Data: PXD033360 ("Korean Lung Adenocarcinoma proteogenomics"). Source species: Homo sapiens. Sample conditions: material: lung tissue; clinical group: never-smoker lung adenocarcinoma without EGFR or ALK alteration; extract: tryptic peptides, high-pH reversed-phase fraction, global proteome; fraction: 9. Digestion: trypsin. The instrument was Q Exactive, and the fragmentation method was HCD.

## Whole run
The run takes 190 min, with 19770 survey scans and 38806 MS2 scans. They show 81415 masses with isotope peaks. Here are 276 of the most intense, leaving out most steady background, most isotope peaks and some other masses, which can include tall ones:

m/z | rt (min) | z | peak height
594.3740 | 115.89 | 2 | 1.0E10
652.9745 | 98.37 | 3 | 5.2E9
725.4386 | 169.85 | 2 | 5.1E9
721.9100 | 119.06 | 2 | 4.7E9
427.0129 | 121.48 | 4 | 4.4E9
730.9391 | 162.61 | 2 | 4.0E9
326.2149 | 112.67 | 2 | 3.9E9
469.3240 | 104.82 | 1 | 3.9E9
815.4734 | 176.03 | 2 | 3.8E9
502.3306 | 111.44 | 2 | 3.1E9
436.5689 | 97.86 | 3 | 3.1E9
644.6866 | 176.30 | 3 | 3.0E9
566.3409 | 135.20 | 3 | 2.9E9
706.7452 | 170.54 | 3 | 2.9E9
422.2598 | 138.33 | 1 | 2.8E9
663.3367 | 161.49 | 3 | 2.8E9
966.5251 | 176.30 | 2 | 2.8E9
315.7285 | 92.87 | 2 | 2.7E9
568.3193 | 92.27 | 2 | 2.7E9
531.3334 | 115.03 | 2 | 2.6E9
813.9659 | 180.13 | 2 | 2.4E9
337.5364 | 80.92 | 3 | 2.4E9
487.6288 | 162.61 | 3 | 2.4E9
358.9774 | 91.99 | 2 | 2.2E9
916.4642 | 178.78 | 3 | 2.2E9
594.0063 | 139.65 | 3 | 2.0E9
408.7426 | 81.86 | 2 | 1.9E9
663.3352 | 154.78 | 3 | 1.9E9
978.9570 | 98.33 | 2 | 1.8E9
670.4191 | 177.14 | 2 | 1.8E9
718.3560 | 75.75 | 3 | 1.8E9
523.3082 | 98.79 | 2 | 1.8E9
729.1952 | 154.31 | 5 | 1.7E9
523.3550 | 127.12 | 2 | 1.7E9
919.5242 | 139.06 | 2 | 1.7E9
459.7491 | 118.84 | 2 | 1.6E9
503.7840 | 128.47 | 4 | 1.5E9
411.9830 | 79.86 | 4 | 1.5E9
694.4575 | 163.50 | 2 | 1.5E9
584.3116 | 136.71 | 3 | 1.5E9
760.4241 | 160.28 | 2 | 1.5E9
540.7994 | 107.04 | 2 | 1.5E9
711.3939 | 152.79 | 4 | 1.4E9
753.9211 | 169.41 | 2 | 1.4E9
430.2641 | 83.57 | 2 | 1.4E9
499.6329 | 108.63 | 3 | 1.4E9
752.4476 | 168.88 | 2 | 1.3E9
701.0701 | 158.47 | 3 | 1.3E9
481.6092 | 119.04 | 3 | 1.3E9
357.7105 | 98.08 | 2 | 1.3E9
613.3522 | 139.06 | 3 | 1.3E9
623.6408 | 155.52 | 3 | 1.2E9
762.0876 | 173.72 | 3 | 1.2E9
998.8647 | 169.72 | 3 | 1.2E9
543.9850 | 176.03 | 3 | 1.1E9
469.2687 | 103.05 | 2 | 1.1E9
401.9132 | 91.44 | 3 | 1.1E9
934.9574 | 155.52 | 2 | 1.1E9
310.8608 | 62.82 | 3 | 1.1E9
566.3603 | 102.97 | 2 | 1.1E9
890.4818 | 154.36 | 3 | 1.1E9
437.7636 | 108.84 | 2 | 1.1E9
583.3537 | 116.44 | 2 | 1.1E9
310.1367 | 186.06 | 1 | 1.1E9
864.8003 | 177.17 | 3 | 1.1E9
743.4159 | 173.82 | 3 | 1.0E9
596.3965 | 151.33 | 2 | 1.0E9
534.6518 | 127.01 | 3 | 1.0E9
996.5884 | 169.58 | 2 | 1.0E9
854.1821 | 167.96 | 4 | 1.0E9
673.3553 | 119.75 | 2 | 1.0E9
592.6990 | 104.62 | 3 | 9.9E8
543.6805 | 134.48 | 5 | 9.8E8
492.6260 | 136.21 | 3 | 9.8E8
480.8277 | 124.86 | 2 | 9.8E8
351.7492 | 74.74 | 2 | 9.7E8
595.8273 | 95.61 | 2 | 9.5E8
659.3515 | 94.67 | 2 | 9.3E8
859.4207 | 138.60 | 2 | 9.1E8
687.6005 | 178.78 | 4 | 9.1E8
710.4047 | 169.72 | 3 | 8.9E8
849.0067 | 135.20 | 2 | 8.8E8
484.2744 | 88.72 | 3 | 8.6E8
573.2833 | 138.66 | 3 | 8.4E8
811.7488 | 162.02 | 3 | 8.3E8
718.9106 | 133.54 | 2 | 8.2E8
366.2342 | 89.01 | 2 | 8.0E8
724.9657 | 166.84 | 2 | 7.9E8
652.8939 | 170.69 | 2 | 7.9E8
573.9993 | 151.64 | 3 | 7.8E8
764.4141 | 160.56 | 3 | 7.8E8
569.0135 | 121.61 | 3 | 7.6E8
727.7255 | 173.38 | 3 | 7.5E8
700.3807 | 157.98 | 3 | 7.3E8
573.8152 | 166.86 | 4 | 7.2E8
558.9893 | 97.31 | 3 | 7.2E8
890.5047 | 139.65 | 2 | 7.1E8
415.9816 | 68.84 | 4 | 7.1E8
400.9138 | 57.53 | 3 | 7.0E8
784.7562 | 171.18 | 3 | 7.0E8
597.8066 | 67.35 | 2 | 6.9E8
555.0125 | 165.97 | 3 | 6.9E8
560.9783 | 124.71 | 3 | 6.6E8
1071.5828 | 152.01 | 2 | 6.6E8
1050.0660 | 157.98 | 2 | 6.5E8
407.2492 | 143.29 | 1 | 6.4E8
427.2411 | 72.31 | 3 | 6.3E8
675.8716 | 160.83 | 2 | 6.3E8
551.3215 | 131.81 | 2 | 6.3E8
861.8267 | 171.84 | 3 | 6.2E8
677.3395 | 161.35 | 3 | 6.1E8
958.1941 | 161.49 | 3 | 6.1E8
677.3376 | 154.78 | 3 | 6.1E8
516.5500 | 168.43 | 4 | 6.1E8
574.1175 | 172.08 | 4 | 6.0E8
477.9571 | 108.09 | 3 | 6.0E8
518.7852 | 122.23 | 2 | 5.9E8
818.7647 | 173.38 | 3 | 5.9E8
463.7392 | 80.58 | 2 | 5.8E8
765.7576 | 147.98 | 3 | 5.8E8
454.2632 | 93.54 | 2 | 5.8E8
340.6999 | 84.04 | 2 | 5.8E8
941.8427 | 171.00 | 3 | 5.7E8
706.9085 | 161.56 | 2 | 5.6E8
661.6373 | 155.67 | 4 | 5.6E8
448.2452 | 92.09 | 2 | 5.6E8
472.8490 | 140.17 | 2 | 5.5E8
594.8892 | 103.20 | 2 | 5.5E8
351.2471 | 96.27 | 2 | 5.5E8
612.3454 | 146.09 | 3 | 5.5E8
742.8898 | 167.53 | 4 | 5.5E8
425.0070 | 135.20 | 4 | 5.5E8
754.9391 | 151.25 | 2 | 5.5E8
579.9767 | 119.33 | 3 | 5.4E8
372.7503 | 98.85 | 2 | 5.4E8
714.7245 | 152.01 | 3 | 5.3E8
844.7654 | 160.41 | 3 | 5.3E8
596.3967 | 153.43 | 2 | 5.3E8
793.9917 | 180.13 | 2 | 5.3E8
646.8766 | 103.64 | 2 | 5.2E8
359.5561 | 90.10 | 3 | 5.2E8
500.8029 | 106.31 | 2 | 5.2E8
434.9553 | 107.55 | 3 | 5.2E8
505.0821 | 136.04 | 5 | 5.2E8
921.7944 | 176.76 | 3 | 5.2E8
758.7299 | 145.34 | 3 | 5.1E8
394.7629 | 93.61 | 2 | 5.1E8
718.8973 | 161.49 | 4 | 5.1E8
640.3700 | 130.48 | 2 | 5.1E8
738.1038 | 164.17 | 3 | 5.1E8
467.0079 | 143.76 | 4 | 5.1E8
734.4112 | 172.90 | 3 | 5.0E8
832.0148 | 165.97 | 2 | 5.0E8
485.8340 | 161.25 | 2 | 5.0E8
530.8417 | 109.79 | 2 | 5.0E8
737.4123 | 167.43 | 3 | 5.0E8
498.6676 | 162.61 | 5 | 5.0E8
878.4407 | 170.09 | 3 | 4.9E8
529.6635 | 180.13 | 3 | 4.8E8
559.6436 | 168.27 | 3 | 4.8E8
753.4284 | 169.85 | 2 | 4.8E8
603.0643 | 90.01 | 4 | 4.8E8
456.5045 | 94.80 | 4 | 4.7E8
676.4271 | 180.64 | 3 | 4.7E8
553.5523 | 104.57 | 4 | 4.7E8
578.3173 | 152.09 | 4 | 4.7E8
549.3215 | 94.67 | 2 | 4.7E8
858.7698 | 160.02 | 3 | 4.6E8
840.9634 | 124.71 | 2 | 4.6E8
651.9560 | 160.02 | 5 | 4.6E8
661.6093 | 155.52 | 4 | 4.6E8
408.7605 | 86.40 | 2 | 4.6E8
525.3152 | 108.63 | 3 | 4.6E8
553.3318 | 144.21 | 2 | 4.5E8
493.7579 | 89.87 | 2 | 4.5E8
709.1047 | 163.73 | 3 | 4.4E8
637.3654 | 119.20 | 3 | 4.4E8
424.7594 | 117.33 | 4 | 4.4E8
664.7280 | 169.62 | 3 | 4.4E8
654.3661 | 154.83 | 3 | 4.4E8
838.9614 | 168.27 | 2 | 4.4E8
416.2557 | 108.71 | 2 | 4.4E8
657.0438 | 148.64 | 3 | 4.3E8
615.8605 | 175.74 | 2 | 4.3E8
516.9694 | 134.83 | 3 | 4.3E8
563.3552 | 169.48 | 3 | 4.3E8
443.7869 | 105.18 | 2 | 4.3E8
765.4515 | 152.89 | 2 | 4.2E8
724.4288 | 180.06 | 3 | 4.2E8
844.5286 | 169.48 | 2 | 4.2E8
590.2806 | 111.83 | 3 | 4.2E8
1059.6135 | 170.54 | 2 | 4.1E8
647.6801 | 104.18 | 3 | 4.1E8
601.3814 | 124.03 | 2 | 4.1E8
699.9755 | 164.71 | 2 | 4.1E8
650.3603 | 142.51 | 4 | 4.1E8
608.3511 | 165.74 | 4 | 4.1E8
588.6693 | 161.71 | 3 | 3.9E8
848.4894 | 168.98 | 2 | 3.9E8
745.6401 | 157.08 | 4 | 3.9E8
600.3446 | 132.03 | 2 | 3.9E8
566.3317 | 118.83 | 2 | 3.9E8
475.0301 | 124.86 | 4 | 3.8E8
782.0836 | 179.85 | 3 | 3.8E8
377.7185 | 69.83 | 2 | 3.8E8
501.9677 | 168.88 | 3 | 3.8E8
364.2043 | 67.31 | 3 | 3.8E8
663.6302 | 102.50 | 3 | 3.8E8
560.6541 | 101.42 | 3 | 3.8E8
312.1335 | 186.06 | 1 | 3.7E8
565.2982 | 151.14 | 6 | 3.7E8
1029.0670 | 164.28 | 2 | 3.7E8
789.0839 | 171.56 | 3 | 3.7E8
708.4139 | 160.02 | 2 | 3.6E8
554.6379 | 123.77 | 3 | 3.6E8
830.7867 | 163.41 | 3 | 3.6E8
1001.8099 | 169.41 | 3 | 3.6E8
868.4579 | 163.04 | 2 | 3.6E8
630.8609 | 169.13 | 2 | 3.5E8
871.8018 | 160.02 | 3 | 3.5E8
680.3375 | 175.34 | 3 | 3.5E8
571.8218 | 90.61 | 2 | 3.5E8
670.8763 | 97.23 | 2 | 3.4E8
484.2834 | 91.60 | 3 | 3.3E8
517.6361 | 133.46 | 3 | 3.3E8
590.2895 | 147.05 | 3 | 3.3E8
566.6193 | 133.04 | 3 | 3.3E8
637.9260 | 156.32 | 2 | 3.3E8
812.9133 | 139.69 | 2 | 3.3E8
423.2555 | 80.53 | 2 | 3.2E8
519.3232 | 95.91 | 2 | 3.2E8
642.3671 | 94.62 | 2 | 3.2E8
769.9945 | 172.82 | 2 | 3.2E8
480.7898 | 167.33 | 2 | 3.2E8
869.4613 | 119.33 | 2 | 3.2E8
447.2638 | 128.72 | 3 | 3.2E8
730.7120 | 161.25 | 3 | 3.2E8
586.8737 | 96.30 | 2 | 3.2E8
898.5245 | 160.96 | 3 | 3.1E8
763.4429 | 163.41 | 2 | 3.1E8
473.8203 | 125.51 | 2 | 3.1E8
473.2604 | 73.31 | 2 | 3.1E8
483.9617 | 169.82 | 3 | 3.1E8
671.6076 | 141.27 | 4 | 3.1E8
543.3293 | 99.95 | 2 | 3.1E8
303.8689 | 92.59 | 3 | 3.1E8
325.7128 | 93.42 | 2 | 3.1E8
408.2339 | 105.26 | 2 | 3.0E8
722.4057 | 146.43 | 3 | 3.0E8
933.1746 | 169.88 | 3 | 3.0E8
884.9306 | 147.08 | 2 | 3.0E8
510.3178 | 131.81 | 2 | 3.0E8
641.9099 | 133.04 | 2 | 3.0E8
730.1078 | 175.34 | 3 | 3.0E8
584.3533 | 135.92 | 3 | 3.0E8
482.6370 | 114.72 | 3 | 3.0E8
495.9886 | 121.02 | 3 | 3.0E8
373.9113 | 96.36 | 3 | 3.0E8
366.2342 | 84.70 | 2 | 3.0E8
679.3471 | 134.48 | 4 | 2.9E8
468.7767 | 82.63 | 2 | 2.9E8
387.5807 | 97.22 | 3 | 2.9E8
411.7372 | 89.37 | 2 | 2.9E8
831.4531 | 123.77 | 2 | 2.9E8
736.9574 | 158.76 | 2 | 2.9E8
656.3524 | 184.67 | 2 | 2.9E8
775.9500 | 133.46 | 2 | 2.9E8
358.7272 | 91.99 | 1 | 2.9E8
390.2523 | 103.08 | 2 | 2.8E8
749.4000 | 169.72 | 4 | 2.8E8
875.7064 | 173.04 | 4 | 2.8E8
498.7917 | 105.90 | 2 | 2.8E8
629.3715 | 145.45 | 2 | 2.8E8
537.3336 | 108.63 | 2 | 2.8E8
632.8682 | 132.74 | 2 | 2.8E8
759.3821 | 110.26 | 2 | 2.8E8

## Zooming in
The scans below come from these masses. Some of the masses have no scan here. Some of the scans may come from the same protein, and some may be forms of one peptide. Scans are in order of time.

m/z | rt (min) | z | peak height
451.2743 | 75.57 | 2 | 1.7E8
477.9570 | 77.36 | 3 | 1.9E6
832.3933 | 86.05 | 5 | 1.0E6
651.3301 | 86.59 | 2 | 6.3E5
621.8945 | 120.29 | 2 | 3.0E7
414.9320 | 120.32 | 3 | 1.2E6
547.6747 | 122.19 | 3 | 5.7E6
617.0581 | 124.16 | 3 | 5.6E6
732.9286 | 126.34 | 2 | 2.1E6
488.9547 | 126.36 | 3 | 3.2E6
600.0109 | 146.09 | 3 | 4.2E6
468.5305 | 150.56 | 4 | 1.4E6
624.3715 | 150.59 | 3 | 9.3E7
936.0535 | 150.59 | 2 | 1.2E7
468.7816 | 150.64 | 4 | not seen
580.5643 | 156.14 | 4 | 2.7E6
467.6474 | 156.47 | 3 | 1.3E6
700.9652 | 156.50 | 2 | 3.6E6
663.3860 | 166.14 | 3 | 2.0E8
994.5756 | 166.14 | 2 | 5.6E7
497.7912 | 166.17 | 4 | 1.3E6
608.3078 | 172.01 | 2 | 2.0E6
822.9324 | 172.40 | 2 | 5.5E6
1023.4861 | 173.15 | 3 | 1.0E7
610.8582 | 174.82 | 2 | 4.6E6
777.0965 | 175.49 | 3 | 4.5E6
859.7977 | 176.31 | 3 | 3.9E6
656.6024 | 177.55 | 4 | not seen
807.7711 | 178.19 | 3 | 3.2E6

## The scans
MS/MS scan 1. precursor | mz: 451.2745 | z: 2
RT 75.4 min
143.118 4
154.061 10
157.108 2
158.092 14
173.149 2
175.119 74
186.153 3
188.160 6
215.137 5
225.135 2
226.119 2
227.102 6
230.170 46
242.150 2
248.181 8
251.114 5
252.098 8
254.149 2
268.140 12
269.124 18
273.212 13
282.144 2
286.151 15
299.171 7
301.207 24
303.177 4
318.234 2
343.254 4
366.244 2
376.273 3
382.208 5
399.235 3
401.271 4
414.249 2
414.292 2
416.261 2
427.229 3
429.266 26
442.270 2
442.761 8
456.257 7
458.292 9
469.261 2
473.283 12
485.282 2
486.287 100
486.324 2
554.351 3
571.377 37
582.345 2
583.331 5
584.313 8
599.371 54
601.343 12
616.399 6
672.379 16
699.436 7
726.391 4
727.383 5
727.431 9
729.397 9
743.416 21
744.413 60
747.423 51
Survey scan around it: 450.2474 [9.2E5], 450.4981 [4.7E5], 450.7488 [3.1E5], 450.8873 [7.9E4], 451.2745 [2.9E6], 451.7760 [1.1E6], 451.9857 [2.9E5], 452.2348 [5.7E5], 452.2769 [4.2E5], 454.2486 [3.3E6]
Ion assignments: nothing assigned
Proposed peptide: unassigned

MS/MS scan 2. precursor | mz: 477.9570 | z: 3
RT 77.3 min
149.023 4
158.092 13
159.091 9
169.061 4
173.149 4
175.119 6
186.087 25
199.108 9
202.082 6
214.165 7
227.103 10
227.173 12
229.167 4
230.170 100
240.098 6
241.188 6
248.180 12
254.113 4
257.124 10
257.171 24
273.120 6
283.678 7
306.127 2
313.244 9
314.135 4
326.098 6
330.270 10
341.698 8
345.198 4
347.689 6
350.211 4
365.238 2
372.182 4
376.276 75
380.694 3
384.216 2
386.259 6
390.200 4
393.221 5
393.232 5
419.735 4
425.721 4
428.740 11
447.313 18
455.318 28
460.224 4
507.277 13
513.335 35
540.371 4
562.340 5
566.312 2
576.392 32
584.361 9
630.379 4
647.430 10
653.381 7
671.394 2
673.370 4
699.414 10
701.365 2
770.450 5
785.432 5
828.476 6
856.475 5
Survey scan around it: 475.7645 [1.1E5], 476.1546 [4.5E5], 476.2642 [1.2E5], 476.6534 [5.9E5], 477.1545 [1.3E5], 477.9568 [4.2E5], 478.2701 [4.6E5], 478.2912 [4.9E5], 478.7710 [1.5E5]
Ion assignments: cleaved tag at 230.17, internal SNA at 273.12, b3-H2O^2+ at 283.68, internal PES at 314.14, a1 at 330.27, y1 at 376.28, b5-H2O^2+ at 384.22, b5^2+ at 393.22, b6-H2O^2+ at 419.74, b6^2+ at 428.74, b2 at 455.32, y3 at 576.39, b3 at 584.36, y4 at 647.43, b4-H2O at 653.38, b4 at 671.39, b5 at 785.43, a6 at 828.48, b6 at 856.48
Proposed peptide: K(tmt)PESNAVTK(tmt)
Certainty: 0.80
Other possibilities: something unlisted (0.20)
Source protein: Microtubule-associated protein 4 (MAP4, P27816), if the peptide is right

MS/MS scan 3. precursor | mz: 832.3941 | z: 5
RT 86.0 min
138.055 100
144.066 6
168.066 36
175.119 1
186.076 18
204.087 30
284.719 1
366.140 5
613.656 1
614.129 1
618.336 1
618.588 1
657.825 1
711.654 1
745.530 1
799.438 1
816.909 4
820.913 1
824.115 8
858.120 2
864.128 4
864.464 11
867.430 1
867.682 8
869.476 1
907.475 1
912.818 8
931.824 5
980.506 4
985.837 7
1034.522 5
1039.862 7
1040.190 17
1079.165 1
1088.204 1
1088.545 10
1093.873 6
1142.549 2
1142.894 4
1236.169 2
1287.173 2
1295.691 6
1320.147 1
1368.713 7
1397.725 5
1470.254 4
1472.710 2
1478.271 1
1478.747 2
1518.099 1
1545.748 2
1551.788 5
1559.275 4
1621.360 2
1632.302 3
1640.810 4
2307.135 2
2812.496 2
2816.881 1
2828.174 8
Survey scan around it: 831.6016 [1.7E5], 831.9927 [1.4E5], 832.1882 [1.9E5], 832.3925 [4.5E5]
Ion assignments: nothing assigned
Proposed peptide: no peptide assigned

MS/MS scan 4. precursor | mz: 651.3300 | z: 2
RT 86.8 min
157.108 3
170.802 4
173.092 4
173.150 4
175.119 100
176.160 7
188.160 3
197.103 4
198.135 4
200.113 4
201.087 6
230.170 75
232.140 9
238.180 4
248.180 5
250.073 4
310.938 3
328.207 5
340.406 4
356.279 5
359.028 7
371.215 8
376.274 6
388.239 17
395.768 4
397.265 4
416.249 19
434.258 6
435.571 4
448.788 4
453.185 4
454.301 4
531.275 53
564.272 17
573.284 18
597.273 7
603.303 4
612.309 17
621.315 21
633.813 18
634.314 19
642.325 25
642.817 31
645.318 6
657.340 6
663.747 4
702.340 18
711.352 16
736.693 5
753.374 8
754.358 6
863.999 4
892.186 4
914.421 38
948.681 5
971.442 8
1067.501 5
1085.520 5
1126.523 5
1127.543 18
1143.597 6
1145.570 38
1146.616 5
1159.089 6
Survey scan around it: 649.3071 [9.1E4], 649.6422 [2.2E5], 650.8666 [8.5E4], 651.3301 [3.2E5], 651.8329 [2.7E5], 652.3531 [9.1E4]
Ion assignments: y1-H2O at 157.11, y1 at 175.12, cleaved tag at 230.17, y3-NH3 at 371.22, y3 at 388.24, b1 at 416.25, b2 at 531.28, b8^2+ at 564.27, precursor-H2O^2+ at 642.33, precursor-NH3^2+ at 642.82, b3 at 645.32, y6 at 657.34, b4 at 702.34, y7-H2O at 753.37, y7-NH3 at 754.36, b6 at 914.42, b7 at 971.44, b8 at 1127.54
Proposed peptide: (tmt)-WDNGPDGRR
Certainty: 0.99
Other possibilities: nothing close
Source protein: Tubulin--tyrosine ligase-like protein 12 (TTLL12, Q14166)

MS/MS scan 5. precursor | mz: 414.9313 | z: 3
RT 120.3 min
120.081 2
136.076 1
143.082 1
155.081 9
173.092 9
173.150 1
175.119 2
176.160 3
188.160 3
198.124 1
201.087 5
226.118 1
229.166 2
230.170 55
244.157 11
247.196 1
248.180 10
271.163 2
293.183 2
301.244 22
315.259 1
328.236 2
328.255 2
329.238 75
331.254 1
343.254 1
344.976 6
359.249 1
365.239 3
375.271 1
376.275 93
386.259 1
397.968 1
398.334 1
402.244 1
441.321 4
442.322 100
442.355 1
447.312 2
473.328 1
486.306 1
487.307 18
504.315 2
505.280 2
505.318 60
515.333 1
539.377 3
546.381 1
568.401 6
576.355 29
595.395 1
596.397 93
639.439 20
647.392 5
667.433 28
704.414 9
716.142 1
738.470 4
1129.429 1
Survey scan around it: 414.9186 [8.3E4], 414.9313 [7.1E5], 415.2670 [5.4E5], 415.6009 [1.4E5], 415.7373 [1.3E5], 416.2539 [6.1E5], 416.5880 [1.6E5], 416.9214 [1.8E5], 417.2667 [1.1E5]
Ion assignments: internal AA at 143.08, internal PG at 155.08, internal AE-CO at 173.09, internal AE at 201.09, internal PGA at 226.12, cleaved tag at 230.17, y2-H2O^2+ at 244.16, a1 at 301.24, b1 at 329.24, y1-NH3 at 359.25, y1 at 376.28, b2 at 442.32, y2-H2O at 487.31, y2 at 505.32, b3 at 539.38, a4 at 568.40, y3 at 576.36, b4 at 596.40, a5 at 639.44, y4 at 647.39, b5 at 667.43, y5 at 704.41, b6 at 738.47
Proposed peptide: (tmt)-VIPGAAEK(tmt)
Certainty: 0.99
Other possibilities: nothing close
Source protein: Septin-2 (SEPTIN2, Q15019)

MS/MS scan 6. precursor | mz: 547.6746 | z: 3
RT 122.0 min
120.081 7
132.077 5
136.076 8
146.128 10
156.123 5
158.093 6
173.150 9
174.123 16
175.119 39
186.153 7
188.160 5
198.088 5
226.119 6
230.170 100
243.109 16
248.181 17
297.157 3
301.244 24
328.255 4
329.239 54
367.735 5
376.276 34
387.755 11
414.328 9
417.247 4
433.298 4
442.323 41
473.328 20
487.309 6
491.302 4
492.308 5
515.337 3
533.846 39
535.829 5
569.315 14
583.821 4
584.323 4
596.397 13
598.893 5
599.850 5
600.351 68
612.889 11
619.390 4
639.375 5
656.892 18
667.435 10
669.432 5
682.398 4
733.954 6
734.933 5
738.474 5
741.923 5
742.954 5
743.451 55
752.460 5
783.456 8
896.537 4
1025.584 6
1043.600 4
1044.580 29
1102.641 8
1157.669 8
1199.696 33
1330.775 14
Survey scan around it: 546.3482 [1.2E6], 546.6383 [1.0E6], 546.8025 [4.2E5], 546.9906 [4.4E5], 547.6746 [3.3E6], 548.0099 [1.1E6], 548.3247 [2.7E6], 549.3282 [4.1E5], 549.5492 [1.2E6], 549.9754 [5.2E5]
Compared with scan 5, this peptide measures about 398.23 Da heavier. Recurring here: that scan's b1, b2, b4, b5 and b6. Shifted by that mass: that scan's y5 to 1102.64 (y8 here).
Ion assignments: y1-NH3 at 158.09, y1 at 175.12, internal PGA at 226.12, cleaved tag at 230.17, internal PGAA at 297.16, a1 at 301.24, b1 at 329.24, y4^2+ at 387.76, a2 at 414.33, y3 at 417.25, b2 at 442.32, internal EK(tmt) at 487.31, b4 at 596.40, y9^2+ at 600.35, b8^2+ at 612.89, y10^2+ at 656.89, b5 at 667.44, b9^2+ at 669.43, b10^2+ at 733.95, b6 at 738.47, internal PGAAEK(tmt) at 783.46, y8 at 1102.64, y9 at 1199.70
Proposed peptide: (tmt)-VIPGAAEK(tmt)IER
Certainty: 0.99
Other possibilities: nothing close
Source protein: Septin-2 (SEPTIN2, Q15019)

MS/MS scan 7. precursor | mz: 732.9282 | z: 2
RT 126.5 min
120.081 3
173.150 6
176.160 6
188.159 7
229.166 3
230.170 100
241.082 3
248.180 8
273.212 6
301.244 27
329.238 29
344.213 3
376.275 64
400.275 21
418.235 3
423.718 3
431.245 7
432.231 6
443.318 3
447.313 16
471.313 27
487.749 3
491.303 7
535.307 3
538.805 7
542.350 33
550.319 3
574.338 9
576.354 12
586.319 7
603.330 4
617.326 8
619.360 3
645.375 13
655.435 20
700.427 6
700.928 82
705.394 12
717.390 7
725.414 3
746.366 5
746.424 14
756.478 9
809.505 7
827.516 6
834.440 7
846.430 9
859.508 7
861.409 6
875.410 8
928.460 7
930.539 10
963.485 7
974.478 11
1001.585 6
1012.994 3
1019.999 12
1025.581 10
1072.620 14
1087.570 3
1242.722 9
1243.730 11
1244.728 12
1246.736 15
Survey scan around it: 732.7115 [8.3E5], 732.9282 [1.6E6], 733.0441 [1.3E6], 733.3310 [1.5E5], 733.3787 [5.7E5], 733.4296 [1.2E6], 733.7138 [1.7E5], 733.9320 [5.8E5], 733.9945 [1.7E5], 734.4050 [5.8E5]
Ion assignments: cleaved tag at 230.17, a1 at 301.24, b1 at 329.24, y1 at 376.28, b2 at 400.28, a3 at 443.32, b3 at 471.31, y2 at 491.30, b4 at 542.35, y3-CH4SO at 574.34, y4-CH4SO at 645.38, b5 at 655.44, precursor-CH4SO^2+ at 700.93, y5-CH4SO at 746.42, b6 at 756.48, b7-H2O at 809.51, b7 at 827.52, y6-CH4SO at 859.51, y7-CH4SO at 930.54, y8-CH4SO at 1001.59, b9-CH4SO at 1025.58, y9-CH4SO at 1072.62
Proposed peptide: (tmt)-VAAALTAM(ox)DK(tmt)
Certainty: 0.99
Other possibilities: nothing close
Source protein: Thymidine phosphorylase (TYMP, P19971)

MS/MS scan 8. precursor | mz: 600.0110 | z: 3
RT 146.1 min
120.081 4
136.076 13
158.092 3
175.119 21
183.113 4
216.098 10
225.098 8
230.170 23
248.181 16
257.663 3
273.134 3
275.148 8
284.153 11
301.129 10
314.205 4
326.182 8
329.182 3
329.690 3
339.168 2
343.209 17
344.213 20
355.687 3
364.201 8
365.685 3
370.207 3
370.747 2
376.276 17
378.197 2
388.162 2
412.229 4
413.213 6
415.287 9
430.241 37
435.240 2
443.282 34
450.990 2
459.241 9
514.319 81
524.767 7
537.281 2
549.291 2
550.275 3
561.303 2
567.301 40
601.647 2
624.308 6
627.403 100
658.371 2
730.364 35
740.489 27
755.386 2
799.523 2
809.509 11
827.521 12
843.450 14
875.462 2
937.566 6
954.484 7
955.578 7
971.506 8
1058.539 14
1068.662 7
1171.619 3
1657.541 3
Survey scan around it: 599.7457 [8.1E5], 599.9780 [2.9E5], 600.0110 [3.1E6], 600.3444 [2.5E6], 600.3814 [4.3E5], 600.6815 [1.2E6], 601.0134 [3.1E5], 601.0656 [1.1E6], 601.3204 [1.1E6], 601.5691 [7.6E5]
Ion assignments: imm Y at 136.08, y1-NH3 at 158.09, y1 at 175.12, internal SQ at 216.10, internal HS at 225.10, cleaved tag at 230.17, internal YH-CO at 273.13, y5-H2O^2+ at 275.15, y5^2+ at 284.15, internal YH at 301.13, internal LLS at 314.21, y3-NH3 at 326.18, internal LSQ at 329.18, y3 at 343.21, b1 at 344.21, y6^2+ at 365.69, internal YHS at 388.16, y4-H2O at 412.23, y4-NH3 at 413.21, a2 at 415.29, y4 at 430.24, b2 at 443.28, b3 at 514.32, y5-H2O at 549.29, y5-NH3 at 550.28, y5 at 567.30, b4 at 627.40, y6 at 730.36, b5 at 740.49, a6 at 799.52, b6-H2O at 809.51, b6 at 827.52, y7 at 843.45, b7-H2O at 937.57, y8-NH3 at 954.48, b7 at 955.58, y8 at 971.51, y9 at 1058.54, b8 at 1068.66, y10 at 1171.62
Proposed peptide: (tmt)-NVALLSQLYHSPAR
Certainty: 0.99
Other possibilities: nothing close
Source protein: ELAV-like protein 1 (ELAVL1, Q15717)

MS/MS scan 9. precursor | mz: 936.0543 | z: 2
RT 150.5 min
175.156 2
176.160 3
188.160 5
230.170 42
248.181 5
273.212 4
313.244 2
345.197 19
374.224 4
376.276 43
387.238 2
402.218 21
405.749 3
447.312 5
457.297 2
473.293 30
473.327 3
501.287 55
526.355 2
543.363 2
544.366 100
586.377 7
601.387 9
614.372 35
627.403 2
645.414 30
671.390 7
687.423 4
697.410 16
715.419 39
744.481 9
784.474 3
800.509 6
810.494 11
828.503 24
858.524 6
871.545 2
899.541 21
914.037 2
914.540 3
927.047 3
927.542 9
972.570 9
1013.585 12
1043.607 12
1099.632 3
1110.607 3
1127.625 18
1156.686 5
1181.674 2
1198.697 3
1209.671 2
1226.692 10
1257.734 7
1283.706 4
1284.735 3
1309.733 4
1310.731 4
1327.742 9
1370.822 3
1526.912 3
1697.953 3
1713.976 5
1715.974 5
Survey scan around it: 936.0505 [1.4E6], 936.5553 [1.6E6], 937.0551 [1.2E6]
Ion assignments: cleaved tag at 230.17, b1 at 345.20, a2 at 374.22, y1 at 376.28, b2 at 402.22, y2 at 447.31, a3 at 473.29, b3 at 501.29, y3-H2O at 526.36, y3 at 544.37, a4 at 586.38, b4 at 614.37, y4-H2O at 627.40, y4 at 645.41, a5 at 687.42, b5-H2O at 697.41, b5 at 715.42, y5 at 744.48, a6 at 800.51, b6-H2O at 810.49, b6 at 828.50, y6 at 858.52, a7 at 871.55, b7 at 899.54, precursor-H2O^2+ at 927.05, precursor-NH3^2+ at 927.54, y7 at 972.57, b8 at 1013.59, y8 at 1043.61, a9 at 1099.63, b9-NH3 at 1110.61, b9 at 1127.63, y9 at 1156.69, a10 at 1198.70, b10-NH3 at 1209.67, b10 at 1226.69, y10 at 1257.73, b11-H2O at 1309.73, b11-H2O M+1 at 1310.73, b11 at 1327.74, y11 at 1370.82, y13 at 1526.91
Proposed peptide: (tmt)-DGVLTLANNVTPAK(tmt)
Certainty: 0.99
Other possibilities: nothing close
Source protein: Microtubule-associated protein 4 (MAP4, P27816)

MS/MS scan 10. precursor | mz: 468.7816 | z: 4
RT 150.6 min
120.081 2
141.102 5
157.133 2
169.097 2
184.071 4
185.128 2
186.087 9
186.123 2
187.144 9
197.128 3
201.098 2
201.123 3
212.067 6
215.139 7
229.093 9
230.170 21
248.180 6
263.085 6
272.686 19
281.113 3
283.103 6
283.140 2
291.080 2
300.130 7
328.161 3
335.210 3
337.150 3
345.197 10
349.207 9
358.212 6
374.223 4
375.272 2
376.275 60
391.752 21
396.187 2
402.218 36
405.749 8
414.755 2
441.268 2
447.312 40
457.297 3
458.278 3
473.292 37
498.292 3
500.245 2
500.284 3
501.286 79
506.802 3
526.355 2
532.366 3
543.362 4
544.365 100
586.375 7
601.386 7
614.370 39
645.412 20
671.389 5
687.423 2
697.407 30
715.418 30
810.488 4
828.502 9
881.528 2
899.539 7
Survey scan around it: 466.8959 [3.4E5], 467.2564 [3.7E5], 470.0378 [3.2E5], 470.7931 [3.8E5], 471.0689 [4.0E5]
Ion assignments: internal PA-CO at 141.10, internal LA-CO at 157.13, internal PA at 169.10, internal LA at 185.13, internal AN at 186.09, internal LT-CO at 187.14, internal LT-H2O at 197.13, internal NN-CO at 201.10, internal VT at 201.12, internal LT at 215.14, internal NN at 229.09, cleaved tag at 230.17, y3^2+ at 272.69, internal ANN at 300.13, internal NNV at 328.16, b1 at 345.20, a2 at 374.22, y1 at 376.28, b2 at 402.22, y2 at 447.31, a3 at 473.29, b3 at 501.29, y3-H2O at 526.36, y3 at 544.37, a4 at 586.38, b4 at 614.37, y4 at 645.41, a5 at 687.42, b5-H2O at 697.41, b5 at 715.42, b6-H2O at 810.49, b6 at 828.50, b7-H2O at 881.53, b7 at 899.54
Proposed peptide: (tmt)-DGVLTLANNVTPAK(tmt) as its M+1 isotope
Certainty: 0.99
Other possibilities: nothing close
Source protein: Microtubule-associated protein 4 (MAP4, P27816)

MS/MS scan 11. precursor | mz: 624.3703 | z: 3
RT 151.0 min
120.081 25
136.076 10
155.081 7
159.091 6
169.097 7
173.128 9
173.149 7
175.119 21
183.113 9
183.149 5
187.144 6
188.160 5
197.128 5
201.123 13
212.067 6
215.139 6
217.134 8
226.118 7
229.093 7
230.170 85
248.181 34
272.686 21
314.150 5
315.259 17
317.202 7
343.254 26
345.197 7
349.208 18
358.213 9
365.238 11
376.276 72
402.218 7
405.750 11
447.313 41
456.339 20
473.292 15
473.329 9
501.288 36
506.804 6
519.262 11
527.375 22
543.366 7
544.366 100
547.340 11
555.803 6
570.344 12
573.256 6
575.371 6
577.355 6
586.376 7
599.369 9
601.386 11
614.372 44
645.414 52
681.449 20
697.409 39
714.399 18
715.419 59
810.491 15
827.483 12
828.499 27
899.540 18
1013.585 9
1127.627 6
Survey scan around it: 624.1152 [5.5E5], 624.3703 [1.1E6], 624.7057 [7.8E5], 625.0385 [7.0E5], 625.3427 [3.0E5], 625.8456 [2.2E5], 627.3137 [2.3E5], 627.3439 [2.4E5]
The same neutral mass as scan 9, at another charge and at about the same time. Recurring here: scan 9's b6, b7, b8, b9, y1, y2, y3 and y4.
Ion assignments: internal PA at 169.10, internal VT-CO at 173.13, internal VT-H2O at 183.11, internal LT-CO at 187.14, internal LT-H2O at 197.13, internal VT at 201.12, internal LT at 215.14, internal NN at 229.09, cleaved tag at 230.17, y3^2+ at 272.69, a1 at 317.20, b1 at 345.20, y1 at 376.28, b2 at 402.22, y2 at 447.31, a3 at 473.29, b3 at 501.29, y3 at 544.37, a4 at 586.38, b4 at 614.37, y4 at 645.41, b5-H2O at 697.41, b5 at 715.42, b6-H2O at 810.49, b6 at 828.50, b7 at 899.54, b8 at 1013.59, b9 at 1127.63
Proposed peptide: (tmt)-DGVLTLANNVTPAK(tmt)
Certainty: 0.99
Other possibilities: nothing close
Source protein: Microtubule-associated protein 4 (MAP4, P27816)

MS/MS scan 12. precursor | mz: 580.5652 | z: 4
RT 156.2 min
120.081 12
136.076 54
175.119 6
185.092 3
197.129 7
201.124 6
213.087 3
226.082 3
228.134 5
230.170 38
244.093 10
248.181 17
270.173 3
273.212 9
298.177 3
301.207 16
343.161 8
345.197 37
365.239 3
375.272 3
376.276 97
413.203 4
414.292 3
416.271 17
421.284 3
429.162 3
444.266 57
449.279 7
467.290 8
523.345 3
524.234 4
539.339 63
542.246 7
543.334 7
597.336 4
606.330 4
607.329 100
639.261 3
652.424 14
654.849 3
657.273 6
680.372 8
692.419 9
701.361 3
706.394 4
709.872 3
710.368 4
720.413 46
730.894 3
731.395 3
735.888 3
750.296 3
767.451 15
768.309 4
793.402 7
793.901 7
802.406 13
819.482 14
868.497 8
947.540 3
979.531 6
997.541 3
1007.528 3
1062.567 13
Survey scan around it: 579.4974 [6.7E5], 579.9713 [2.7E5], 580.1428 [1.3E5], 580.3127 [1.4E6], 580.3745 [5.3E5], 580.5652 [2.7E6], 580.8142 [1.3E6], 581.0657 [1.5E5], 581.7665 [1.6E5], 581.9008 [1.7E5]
Ion assignments: imm Y at 136.08, internal VQ at 228.13, cleaved tag at 230.17, internal QD at 244.09, y2^2+ at 270.17, internal VQD at 343.16, b1 at 345.20, y1 at 376.28, a2 at 416.27, b2 at 444.27, y2 at 539.34, b3 at 607.33, y3 at 652.42, a4 at 692.42, b4 at 720.41, y4 at 767.45, b5 at 819.48, y5 at 868.50, b6 at 947.54, y6-H2O at 979.53, y6 at 997.54, b7 at 1062.57
Proposed peptide: (tmt)-DVYIVQDLM(ox)ETDLYK(tmt)
Certainty: 0.90
Other possibilities: nothing close
Source protein: Mitogen-activated protein kinase 1 (MAPK1, P28482) (or a close relative)

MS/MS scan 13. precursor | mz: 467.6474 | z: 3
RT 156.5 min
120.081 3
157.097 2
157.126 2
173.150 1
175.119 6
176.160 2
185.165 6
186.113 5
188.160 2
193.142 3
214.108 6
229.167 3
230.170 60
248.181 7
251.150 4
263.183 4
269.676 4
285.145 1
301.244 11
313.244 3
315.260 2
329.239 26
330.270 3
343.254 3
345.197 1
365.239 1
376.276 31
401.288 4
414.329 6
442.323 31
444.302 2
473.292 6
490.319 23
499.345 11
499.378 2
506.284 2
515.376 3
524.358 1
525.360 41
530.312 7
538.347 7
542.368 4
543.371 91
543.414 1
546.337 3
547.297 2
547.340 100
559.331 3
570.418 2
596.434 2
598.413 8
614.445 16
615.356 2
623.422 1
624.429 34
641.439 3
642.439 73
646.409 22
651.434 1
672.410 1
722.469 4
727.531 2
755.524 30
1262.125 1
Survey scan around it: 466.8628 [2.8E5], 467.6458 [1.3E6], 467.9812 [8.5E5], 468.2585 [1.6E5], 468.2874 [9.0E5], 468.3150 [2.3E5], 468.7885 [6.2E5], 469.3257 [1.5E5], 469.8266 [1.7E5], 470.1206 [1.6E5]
Ion assignments: internal VG at 157.10, cleaved tag at 230.17, a1 at 301.24, b1 at 329.24, y1 at 376.28, a2 at 414.33, b2 at 442.32, y2-NH3 at 473.29, y2 at 490.32, a3 at 515.38, b3-H2O at 525.36, y3-NH3 at 530.31, b3 at 543.37, y3 at 547.34, a4 at 614.45, b4-H2O at 624.43, b4 at 642.44, y4 at 646.41, a5 at 727.53, b5 at 755.52
Proposed peptide: (tmt)-VITVLVGNK(tmt)
Certainty: 0.99
Other possibilities: nothing close
Source protein: Ras-related protein Rab-30 (RAB30, Q15771)

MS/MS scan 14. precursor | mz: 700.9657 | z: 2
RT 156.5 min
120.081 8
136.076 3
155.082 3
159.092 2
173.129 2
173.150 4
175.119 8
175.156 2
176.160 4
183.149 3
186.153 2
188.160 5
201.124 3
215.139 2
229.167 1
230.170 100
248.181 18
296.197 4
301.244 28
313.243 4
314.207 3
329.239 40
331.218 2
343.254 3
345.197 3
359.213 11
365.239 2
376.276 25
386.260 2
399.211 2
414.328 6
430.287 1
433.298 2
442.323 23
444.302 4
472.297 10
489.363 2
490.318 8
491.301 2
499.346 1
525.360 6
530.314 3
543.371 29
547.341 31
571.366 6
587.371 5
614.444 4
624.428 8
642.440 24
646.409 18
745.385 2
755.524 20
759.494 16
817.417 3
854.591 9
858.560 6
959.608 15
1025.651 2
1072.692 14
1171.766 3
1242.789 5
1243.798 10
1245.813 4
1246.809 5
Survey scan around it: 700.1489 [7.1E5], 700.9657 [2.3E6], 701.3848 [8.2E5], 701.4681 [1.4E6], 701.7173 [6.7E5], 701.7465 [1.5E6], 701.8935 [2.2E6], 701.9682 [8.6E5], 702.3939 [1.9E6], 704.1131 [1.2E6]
The same neutral mass as scan 13, at another charge and at about the same time. Recurring here: that scan's b2, b3, b4, b5, y1, y2, y3 and y4.
Ion assignments: internal TV-CO at 173.13, internal TV at 201.12, internal IT at 215.14, cleaved tag at 230.17, internal ITV-H2O at 296.20, a1 at 301.24, internal ITV at 314.21, b1 at 329.24, y1 at 376.28, a2 at 414.33, b2 at 442.32, y2 at 490.32, b3-H2O at 525.36, y3-NH3 at 530.31, b3 at 543.37, y3 at 547.34, a4 at 614.44, b4-H2O at 624.43, b4 at 642.44, y4 at 646.41, b5 at 755.52, y5 at 759.49, b6 at 854.59, y6 at 858.56, y7 at 959.61, b8 at 1025.65, y8 at 1072.69
Proposed peptide: (tmt)-VITVLVGNK(tmt)
Certainty: 0.99
Other possibilities: nothing close
Source protein: Ras-related protein Rab-30 (RAB30, Q15771)

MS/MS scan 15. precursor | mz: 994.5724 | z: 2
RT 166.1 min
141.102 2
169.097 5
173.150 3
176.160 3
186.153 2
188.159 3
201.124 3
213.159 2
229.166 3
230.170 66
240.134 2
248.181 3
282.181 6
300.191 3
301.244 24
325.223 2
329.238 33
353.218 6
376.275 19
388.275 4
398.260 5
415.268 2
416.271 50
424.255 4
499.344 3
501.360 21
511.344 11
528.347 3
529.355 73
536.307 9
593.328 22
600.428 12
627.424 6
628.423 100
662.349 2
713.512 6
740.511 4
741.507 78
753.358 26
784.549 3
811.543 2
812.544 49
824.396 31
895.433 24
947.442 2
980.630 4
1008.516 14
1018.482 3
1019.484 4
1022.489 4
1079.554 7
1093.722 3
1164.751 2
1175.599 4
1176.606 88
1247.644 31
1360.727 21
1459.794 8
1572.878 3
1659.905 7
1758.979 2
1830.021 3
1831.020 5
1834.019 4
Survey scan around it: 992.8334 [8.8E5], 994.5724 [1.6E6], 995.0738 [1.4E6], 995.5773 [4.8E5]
Ion assignments: internal AP-CO at 141.10, internal AP at 169.10, internal SL at 201.12, internal LV at 213.16, cleaved tag at 230.17, internal APA at 240.13, internal LAP at 282.18, internal SLV at 300.19, a1 at 301.24, b1 at 329.24, internal LAPA at 353.22, y1 at 376.28, a2 at 388.28, b2-H2O at 398.26, b2 at 416.27, internal PALAA at 424.26, a3 at 501.36, b3-H2O at 511.34, b3 at 529.36, y2 at 536.31, y3 at 593.33, a4 at 600.43, b4 at 628.42, a5 at 713.51, b5 at 741.51, y4 at 753.36, a6 at 784.55, b6 at 812.54, y5 at 824.40, y6 at 895.43, b8 at 980.63, y7 at 1008.52, y8 at 1079.55, b9 at 1093.72, b10 at 1164.75, y9 at 1176.61, y10 at 1247.64, y11 at 1360.73, y12 at 1459.79, y13 at 1572.88, y14 at 1659.91
Proposed peptide: (tmt)-VSLVLAPALAAC(cam)GC(cam)K(tmt)
Certainty: 0.99
Other possibilities: nothing close
Source protein: Thymidine phosphorylase (TYMP, P19971)

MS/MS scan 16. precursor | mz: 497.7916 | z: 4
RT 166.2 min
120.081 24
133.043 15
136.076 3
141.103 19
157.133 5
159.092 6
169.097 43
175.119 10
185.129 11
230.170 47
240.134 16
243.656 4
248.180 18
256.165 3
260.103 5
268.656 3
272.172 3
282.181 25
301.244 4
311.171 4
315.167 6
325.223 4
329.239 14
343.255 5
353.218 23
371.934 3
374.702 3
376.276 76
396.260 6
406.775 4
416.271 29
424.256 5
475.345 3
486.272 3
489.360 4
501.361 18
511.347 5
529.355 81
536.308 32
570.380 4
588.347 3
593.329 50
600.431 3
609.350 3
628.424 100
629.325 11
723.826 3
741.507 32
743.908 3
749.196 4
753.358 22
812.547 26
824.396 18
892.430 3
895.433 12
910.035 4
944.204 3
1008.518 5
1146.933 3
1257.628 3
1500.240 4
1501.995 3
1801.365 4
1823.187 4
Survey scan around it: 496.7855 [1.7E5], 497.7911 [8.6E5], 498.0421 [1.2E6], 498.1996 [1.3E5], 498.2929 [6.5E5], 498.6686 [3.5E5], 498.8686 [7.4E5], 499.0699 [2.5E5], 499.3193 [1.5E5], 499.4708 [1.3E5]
Same neutral mass as scan 15, at another charge and at about the same time. The peaks in common include that scan's b6, y1, y2, y3, y4, y5, y6 and y7.
Ion assignments: imm C(cam) at 133.04, internal AP-CO at 141.10, internal LA-CO at 157.13, internal AP at 169.10, internal LA at 185.13, cleaved tag at 230.17, internal APA at 240.13, internal ALA at 256.17, y2^2+ at 268.66, internal LAP at 282.18, a1 at 301.24, b1 at 329.24, internal LAPA at 353.22, y1 at 376.28, b2 at 416.27, internal PALAA at 424.26, a3 at 501.36, b3-H2O at 511.35, b3 at 529.36, y2 at 536.31, y3 at 593.33, a4 at 600.43, b4 at 628.42, b5 at 741.51, y4 at 753.36, b6 at 812.55, y5 at 824.40, y6 at 895.43, y7 at 1008.52
Proposed peptide: (tmt)-VSLVLAPALAAC(cam)GC(cam)K(tmt)
Certainty: 0.99
Other possibilities: nothing close
Source protein: Thymidine phosphorylase (TYMP, P19971)

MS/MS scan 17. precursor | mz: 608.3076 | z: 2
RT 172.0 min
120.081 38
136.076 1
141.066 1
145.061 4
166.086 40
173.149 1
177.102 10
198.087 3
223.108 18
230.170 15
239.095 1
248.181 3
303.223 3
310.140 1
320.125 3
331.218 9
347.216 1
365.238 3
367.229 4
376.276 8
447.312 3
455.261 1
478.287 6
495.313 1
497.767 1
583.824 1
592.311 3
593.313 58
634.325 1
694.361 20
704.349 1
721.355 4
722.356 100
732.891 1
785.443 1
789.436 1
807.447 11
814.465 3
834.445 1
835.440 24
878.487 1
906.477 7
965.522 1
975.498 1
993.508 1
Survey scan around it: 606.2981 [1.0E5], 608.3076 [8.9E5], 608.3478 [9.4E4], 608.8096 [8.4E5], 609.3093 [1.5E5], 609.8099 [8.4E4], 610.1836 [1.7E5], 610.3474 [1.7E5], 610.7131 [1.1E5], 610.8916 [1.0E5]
Ion assignments: imm F at 120.08, internal SG at 145.06, y1 at 166.09, y2 at 223.11, cleaved tag at 230.17, a1 at 303.22, y3 at 310.14, b1 at 331.22, b2 at 478.29, b3 at 593.31, a4 at 694.36, b4-H2O at 704.35, b4 at 722.36, a5 at 807.45, b5 at 835.44, a6 at 878.49, b6 at 906.48, b7-H2O at 975.50, b7 at 993.51
Proposed peptide: (tmt)-TFDEIASGF
Certainty: 0.99
Other possibilities: nothing close
Source protein: Solute carrier family 2, facilitated glucose transporter member 1 (SLC2A1, P11166)

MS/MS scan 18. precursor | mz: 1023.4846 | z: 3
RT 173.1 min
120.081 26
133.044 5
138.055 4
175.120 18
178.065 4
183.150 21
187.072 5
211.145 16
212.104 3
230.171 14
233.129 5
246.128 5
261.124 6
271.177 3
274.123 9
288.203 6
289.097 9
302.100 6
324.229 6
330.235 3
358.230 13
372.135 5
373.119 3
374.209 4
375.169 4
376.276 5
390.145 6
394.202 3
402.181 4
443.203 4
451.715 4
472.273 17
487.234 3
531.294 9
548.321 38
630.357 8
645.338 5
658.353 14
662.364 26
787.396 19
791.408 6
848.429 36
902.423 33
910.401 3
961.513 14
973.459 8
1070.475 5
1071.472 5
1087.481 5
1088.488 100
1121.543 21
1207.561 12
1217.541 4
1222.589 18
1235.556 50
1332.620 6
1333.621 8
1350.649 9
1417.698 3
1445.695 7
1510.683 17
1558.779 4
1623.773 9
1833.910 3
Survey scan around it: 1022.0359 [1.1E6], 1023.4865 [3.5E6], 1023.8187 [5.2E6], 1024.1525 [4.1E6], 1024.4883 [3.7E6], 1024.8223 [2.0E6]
Ion assignments: imm F at 120.08, imm C(cam) at 133.04, y1 at 175.12, internal PI-CO at 183.15, internal DA at 187.07, internal PI at 211.15, internal NP at 212.10, cleaved tag at 230.17, internal PY-CO at 233.13, internal LC(cam)-CO at 246.13, internal PY at 261.12, y2-NH3 at 271.18, internal LC(cam) at 274.12, y2 at 288.20, internal C(cam)Q at 289.10, internal DAD at 302.10, internal PIL at 324.23, a1 at 330.24, b1 at 358.23, internal C(cam)QT-H2O at 372.14, internal PYI at 374.21, internal TC(cam)L at 375.17, internal C(cam)QT at 390.15, internal LC(cam)Q at 402.18, b2 at 472.27, y4-NH3 at 531.29, y4 at 548.32, a3 at 630.36, y5-NH3 at 645.34, b3 at 658.35, y5 at 662.36, b4 at 787.40, y6 at 791.41, y7 at 848.43, b5 at 902.42, y8 at 961.51, b6 at 973.46, b7-H2O at 1070.48, b7-NH3 at 1071.47, b7 at 1088.49, y9 at 1121.54, a8 at 1207.56, b8-H2O at 1217.54, y10 at 1222.59, b8 at 1235.56, b9 at 1332.62, y11-NH3 at 1333.62, y11 at 1350.65, a10 at 1417.70, b10 at 1445.70, y12 at 1510.68, b11 at 1558.78, y13 at 1623.77, y15 at 1833.91
Proposed peptide: (tmt)-QNWEDADFPILC(cam)QTC(cam)LGENPYIR
Certainty: 0.99
Other possibilities: nothing close
Source protein: Pre-mRNA-splicing factor RBM22 (RBM22, Q9NW64)

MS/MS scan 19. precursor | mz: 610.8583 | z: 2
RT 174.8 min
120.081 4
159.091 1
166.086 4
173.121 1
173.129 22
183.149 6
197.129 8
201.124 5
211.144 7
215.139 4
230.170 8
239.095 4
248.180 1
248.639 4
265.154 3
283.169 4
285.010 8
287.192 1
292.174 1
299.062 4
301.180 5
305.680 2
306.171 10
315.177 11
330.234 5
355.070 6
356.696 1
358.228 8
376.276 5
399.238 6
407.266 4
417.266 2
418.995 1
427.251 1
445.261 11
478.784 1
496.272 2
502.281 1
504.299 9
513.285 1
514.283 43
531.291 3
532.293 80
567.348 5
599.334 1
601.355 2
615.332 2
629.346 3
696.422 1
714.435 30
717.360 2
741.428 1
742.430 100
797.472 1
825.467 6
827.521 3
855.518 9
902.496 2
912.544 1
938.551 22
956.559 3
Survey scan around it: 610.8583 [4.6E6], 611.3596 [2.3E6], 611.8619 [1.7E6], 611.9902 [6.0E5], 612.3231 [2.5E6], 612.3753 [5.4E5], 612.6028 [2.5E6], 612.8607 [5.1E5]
Ion assignments: imm F at 120.08, y1 at 166.09, internal TV-CO at 173.13, internal PL-CO at 183.15, internal IT-H2O at 197.13, internal TV at 201.12, internal PL at 211.14, internal IT at 215.14, cleaved tag at 230.17, y2 at 265.15, b1 at 287.19, a2 at 330.23, b2 at 358.23, a3 at 417.27, b3-H2O at 427.25, b3 at 445.26, a4 at 504.30, b4-H2O at 514.28, b4 at 532.29, a5 at 601.36, b5 at 629.35, a6 at 714.44, b6 at 742.43, a7 at 827.52, b7 at 855.52, b8-H2O at 938.55, b8 at 956.56
Proposed peptide: (tmt)-GASSPLITVF
Certainty: 0.99
Other possibilities: nothing close
Source protein: BOS complex subunit NOMO2 (NOMO2, Q5JPE7) (or a close relative)

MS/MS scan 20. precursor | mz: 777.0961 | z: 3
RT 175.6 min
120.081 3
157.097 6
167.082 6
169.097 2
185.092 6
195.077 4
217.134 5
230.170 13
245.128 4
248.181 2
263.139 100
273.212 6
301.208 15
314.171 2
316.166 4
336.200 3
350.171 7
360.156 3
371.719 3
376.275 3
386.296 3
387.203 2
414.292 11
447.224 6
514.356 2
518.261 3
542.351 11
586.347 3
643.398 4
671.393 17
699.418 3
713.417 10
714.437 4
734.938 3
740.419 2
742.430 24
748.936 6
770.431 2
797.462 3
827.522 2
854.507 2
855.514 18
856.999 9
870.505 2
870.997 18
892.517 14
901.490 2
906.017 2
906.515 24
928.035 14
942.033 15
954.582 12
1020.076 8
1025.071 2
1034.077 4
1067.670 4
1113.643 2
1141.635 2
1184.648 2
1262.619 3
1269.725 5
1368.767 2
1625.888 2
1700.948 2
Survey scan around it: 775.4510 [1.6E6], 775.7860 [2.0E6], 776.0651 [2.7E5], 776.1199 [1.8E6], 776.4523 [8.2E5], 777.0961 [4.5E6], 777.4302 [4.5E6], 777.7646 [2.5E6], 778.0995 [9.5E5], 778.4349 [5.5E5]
Ion assignments: imm F at 120.08, internal PS-CO at 157.10, internal PS-H2O at 167.08, internal AP at 169.10, internal PS at 185.09, cleaved tag at 230.17, y2-H2O at 245.13, y2 at 263.14, a1 at 273.21, b1 at 301.21, internal EAL at 314.17, internal APF at 316.17, y3 at 350.17, a2 at 386.30, internal APFA at 387.20, b2 at 414.29, y4 at 447.22, a3 at 514.36, y5 at 518.26, b3 at 542.35, a4 at 643.40, b4 at 671.39, b11^2+ at 713.42, a5 at 714.44, b12-NH3^2+ at 740.42, b5 at 742.43, b12^2+ at 748.94, b13^2+ at 797.46, a6 at 827.52, b6 at 855.51, b14^2+ at 871.00, b15^2+ at 906.52, b16^2+ at 942.03, b7 at 954.58, b18-H2O^2+ at 1025.07, b18^2+ at 1034.08, b8 at 1067.67, y12 at 1262.62, b10 at 1269.73
Proposed peptide: (tmt)-ALQEALVLSDRAPFAAPSPF
Certainty: 0.99
Other possibilities: nothing close
Source protein: Thymidine phosphorylase (TYMP, P19971)

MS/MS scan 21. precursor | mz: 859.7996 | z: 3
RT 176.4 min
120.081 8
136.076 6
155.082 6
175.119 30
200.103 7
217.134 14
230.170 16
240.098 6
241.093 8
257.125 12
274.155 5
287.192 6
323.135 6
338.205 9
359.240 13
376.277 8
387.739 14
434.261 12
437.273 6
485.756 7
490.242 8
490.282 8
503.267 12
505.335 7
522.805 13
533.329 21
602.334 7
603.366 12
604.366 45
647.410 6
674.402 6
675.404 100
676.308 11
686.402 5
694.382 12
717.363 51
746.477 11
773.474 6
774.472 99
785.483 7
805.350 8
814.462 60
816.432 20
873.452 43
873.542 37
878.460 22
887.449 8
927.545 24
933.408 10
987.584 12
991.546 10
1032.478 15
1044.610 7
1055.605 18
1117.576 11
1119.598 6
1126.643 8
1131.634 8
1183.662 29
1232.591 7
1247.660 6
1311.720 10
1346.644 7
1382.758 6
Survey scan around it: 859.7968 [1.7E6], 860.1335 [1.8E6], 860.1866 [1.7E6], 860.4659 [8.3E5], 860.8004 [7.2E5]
Ion assignments: imm F at 120.08, y1 at 175.12, internal AQ at 200.10, cleaved tag at 230.17, internal AQG at 257.13, b1 at 287.19, y3 at 359.24, b2 at 434.26, y4 at 490.28, a3 at 505.34, b3 at 533.33, y5 at 603.37, b4 at 604.37, a5 at 647.41, b5 at 675.40, y6-CH4SO at 686.40, a6 at 746.48, b6 at 774.47, y8-CH4SO at 814.46, b7 at 873.54, y8 at 878.46, y9-CH4SO at 927.55, b8 at 987.58, y9 at 991.55, b9 at 1044.61, y10-CH4SO at 1055.61, y10 at 1119.60, y11-CH4SO at 1126.64, b10 at 1131.63, y12-CH4SO at 1183.66, y12 at 1247.66, y13-CH4SO at 1311.72, y14-CH4SO at 1382.76
Proposed peptide: (tmt)-GFVAAVVNGSAQGAQIGAM(ox)LMAIR
Certainty: 0.98
Other possibilities: nothing close
Source protein: Thymidine phosphorylase (TYMP, P19971)

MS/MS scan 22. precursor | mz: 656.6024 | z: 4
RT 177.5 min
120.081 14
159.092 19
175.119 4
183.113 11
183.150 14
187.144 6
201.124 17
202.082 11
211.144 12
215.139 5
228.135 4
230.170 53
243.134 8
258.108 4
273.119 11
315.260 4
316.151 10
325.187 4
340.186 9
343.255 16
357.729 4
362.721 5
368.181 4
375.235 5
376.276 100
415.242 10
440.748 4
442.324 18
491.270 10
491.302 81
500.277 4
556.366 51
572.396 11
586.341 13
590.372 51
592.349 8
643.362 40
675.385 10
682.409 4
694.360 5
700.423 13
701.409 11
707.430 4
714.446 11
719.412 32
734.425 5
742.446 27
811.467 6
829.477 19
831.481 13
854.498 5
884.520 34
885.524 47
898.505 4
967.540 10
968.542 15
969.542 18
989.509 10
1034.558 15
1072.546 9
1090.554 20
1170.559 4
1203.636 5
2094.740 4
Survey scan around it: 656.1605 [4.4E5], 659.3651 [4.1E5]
Ion assignments: imm W at 159.09, internal IS-H2O at 183.11, internal TL-CO at 187.14, internal IS at 201.12, internal NS at 202.08, internal TL at 215.14, internal LN at 228.14, cleaved tag at 230.17, internal IE at 243.13, internal NSA at 273.12, a1 at 315.26, internal ISD at 316.15, b1 at 343.26, y1 at 376.28, b2 at 442.32, y2 at 491.30, b3 at 556.37, y3 at 590.37, y4-H2O at 701.41, a4 at 714.45, y4 at 719.41, b4 at 742.45, b5-H2O at 811.47, b5 at 829.48, b6 at 989.51, y7 at 1034.56, b7-H2O at 1072.55, b7 at 1090.55, b8 at 1203.64
Proposed peptide: (tmt)-LVNWSC(cam)TLNSAISDIEVDK(tmt) as its M+1 isotope
Certainty: 0.98
Other possibilities: nothing close
Source protein: Valine--tRNA ligase (VARS1, P26640)

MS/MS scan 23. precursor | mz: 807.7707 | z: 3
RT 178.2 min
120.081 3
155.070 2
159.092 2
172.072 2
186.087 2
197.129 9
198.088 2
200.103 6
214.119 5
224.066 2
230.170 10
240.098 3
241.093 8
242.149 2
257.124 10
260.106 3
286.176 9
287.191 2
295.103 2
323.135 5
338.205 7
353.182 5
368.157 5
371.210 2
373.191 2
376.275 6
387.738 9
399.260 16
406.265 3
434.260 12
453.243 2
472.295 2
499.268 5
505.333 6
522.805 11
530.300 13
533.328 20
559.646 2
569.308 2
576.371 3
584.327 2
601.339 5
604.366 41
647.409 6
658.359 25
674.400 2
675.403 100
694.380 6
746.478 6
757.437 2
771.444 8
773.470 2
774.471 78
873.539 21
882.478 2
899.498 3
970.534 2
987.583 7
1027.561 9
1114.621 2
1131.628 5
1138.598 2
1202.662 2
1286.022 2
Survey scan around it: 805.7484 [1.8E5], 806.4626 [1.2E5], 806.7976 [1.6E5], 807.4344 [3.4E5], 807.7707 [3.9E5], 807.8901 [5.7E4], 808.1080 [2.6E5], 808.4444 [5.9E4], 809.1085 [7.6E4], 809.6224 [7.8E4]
Ion assignments: imm F at 120.08, internal NG at 172.07, internal QG at 186.09, internal AQ at 200.10, internal VN at 214.12, cleaved tag at 230.17, internal QI at 242.15, internal AQG at 257.12, internal GAM at 260.11, y3-CH4SO at 286.18, b1 at 287.19, internal IGAM at 373.19, y4-CH4SO at 399.26, a2 at 406.27, b2 at 434.26, a3 at 505.33, y5-CH4SO at 530.30, b3 at 533.33, a4 at 576.37, y6-CH4SO at 601.34, b4 at 604.37, a5 at 647.41, y7-CH4SO at 658.36, b5 at 675.40, a6 at 746.48, y8-CH4SO at 771.44, b6 at 774.47, b7 at 873.54, y9-CH4SO at 899.50, y10-CH4SO at 970.53, b8 at 987.58, y11-CH4SO at 1027.56, b10 at 1131.63
Proposed peptide: (tmt)-GFVAAVVNGSAQGAQIGAMLM(ox)AI
Certainty: 0.45
Other possibilities: (tmt)-GFVAAVVNGSAQGAQIGAM(ox)LMAI (0.45)
Localization is not certain.
Source protein: Thymidine phosphorylase (TYMP, P19971)

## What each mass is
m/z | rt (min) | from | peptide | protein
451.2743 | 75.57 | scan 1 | unlabelled | -
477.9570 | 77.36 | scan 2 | K(tmt)PESNAVTK(tmt) (uncertain) | MAP4, if the peptide is right
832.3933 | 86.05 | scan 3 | unlabelled | -
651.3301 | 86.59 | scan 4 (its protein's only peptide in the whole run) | (tmt)-WDNGPDGRR | TTLL12 (rests on one peptide)
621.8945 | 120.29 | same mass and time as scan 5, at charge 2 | (tmt)-VIPGAAEK(tmt) | SEPTIN2
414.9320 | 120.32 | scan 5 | (tmt)-VIPGAAEK(tmt) | SEPTIN2
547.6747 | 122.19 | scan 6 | (tmt)-VIPGAAEK(tmt)IER | SEPTIN2
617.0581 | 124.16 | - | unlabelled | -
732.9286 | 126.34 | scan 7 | (tmt)-VAAALTAM(ox)DK(tmt) | TYMP
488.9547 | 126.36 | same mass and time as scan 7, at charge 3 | (tmt)-VAAALTAM(ox)DK(tmt) | TYMP
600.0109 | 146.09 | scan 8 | (tmt)-NVALLSQLYHSPAR | ELAVL1
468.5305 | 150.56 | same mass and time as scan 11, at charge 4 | (tmt)-DGVLTLANNVTPAK(tmt) | MAP4
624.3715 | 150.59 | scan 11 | (tmt)-DGVLTLANNVTPAK(tmt) | MAP4
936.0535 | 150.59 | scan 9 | (tmt)-DGVLTLANNVTPAK(tmt) | MAP4
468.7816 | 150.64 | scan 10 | (tmt)-DGVLTLANNVTPAK(tmt) as its M+1 isotope | MAP4
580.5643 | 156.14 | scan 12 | (tmt)-DVYIVQDLM(ox)ETDLYK(tmt) | MAPK1 (or a close relative)
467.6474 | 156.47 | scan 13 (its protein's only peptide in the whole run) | (tmt)-VITVLVGNK(tmt) | RAB30 (rests on one peptide)
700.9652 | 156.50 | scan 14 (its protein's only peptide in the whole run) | (tmt)-VITVLVGNK(tmt) | RAB30 (rests on one peptide)
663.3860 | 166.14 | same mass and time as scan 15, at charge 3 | (tmt)-VSLVLAPALAAC(cam)GC(cam)K(tmt) | TYMP
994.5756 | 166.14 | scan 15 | (tmt)-VSLVLAPALAAC(cam)GC(cam)K(tmt) | TYMP
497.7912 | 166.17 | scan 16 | (tmt)-VSLVLAPALAAC(cam)GC(cam)K(tmt) | TYMP
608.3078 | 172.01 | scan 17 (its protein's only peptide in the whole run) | (tmt)-TFDEIASGF | SLC2A1 (rests on one peptide)
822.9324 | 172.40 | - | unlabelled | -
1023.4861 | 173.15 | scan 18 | (tmt)-QNWEDADFPILC(cam)QTC(cam)LGENPYIR | RBM22
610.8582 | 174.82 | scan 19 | (tmt)-GASSPLITVF | NOMO2 (or a close relative)
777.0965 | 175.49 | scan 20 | (tmt)-ALQEALVLSDRAPFAAPSPF | TYMP
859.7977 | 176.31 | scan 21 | (tmt)-GFVAAVVNGSAQGAQIGAM(ox)LMAIR | TYMP
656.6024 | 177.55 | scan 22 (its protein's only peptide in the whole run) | (tmt)-LVNWSC(cam)TLNSAISDIEVDK(tmt) as its M+1 isotope | VARS1 (rests on one peptide)
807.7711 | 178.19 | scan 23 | (tmt)-GFVAAVVNGSAQGAQIGAMLM(ox)AI (site uncertain) | TYMP

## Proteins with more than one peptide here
- Scans 5 and 6: 2 peptides of Septin-2 (SEPTIN2, Q15019). These scans cover residues 67-77 of its 361 residues.
- Scans 7, 15, 16, 20, 21 and 23: 5 peptides of Thymidine phosphorylase (TYMP, P19971). These scans cover residues 56-79, 125-139, 266-275 and 454-473 of its 482 residues.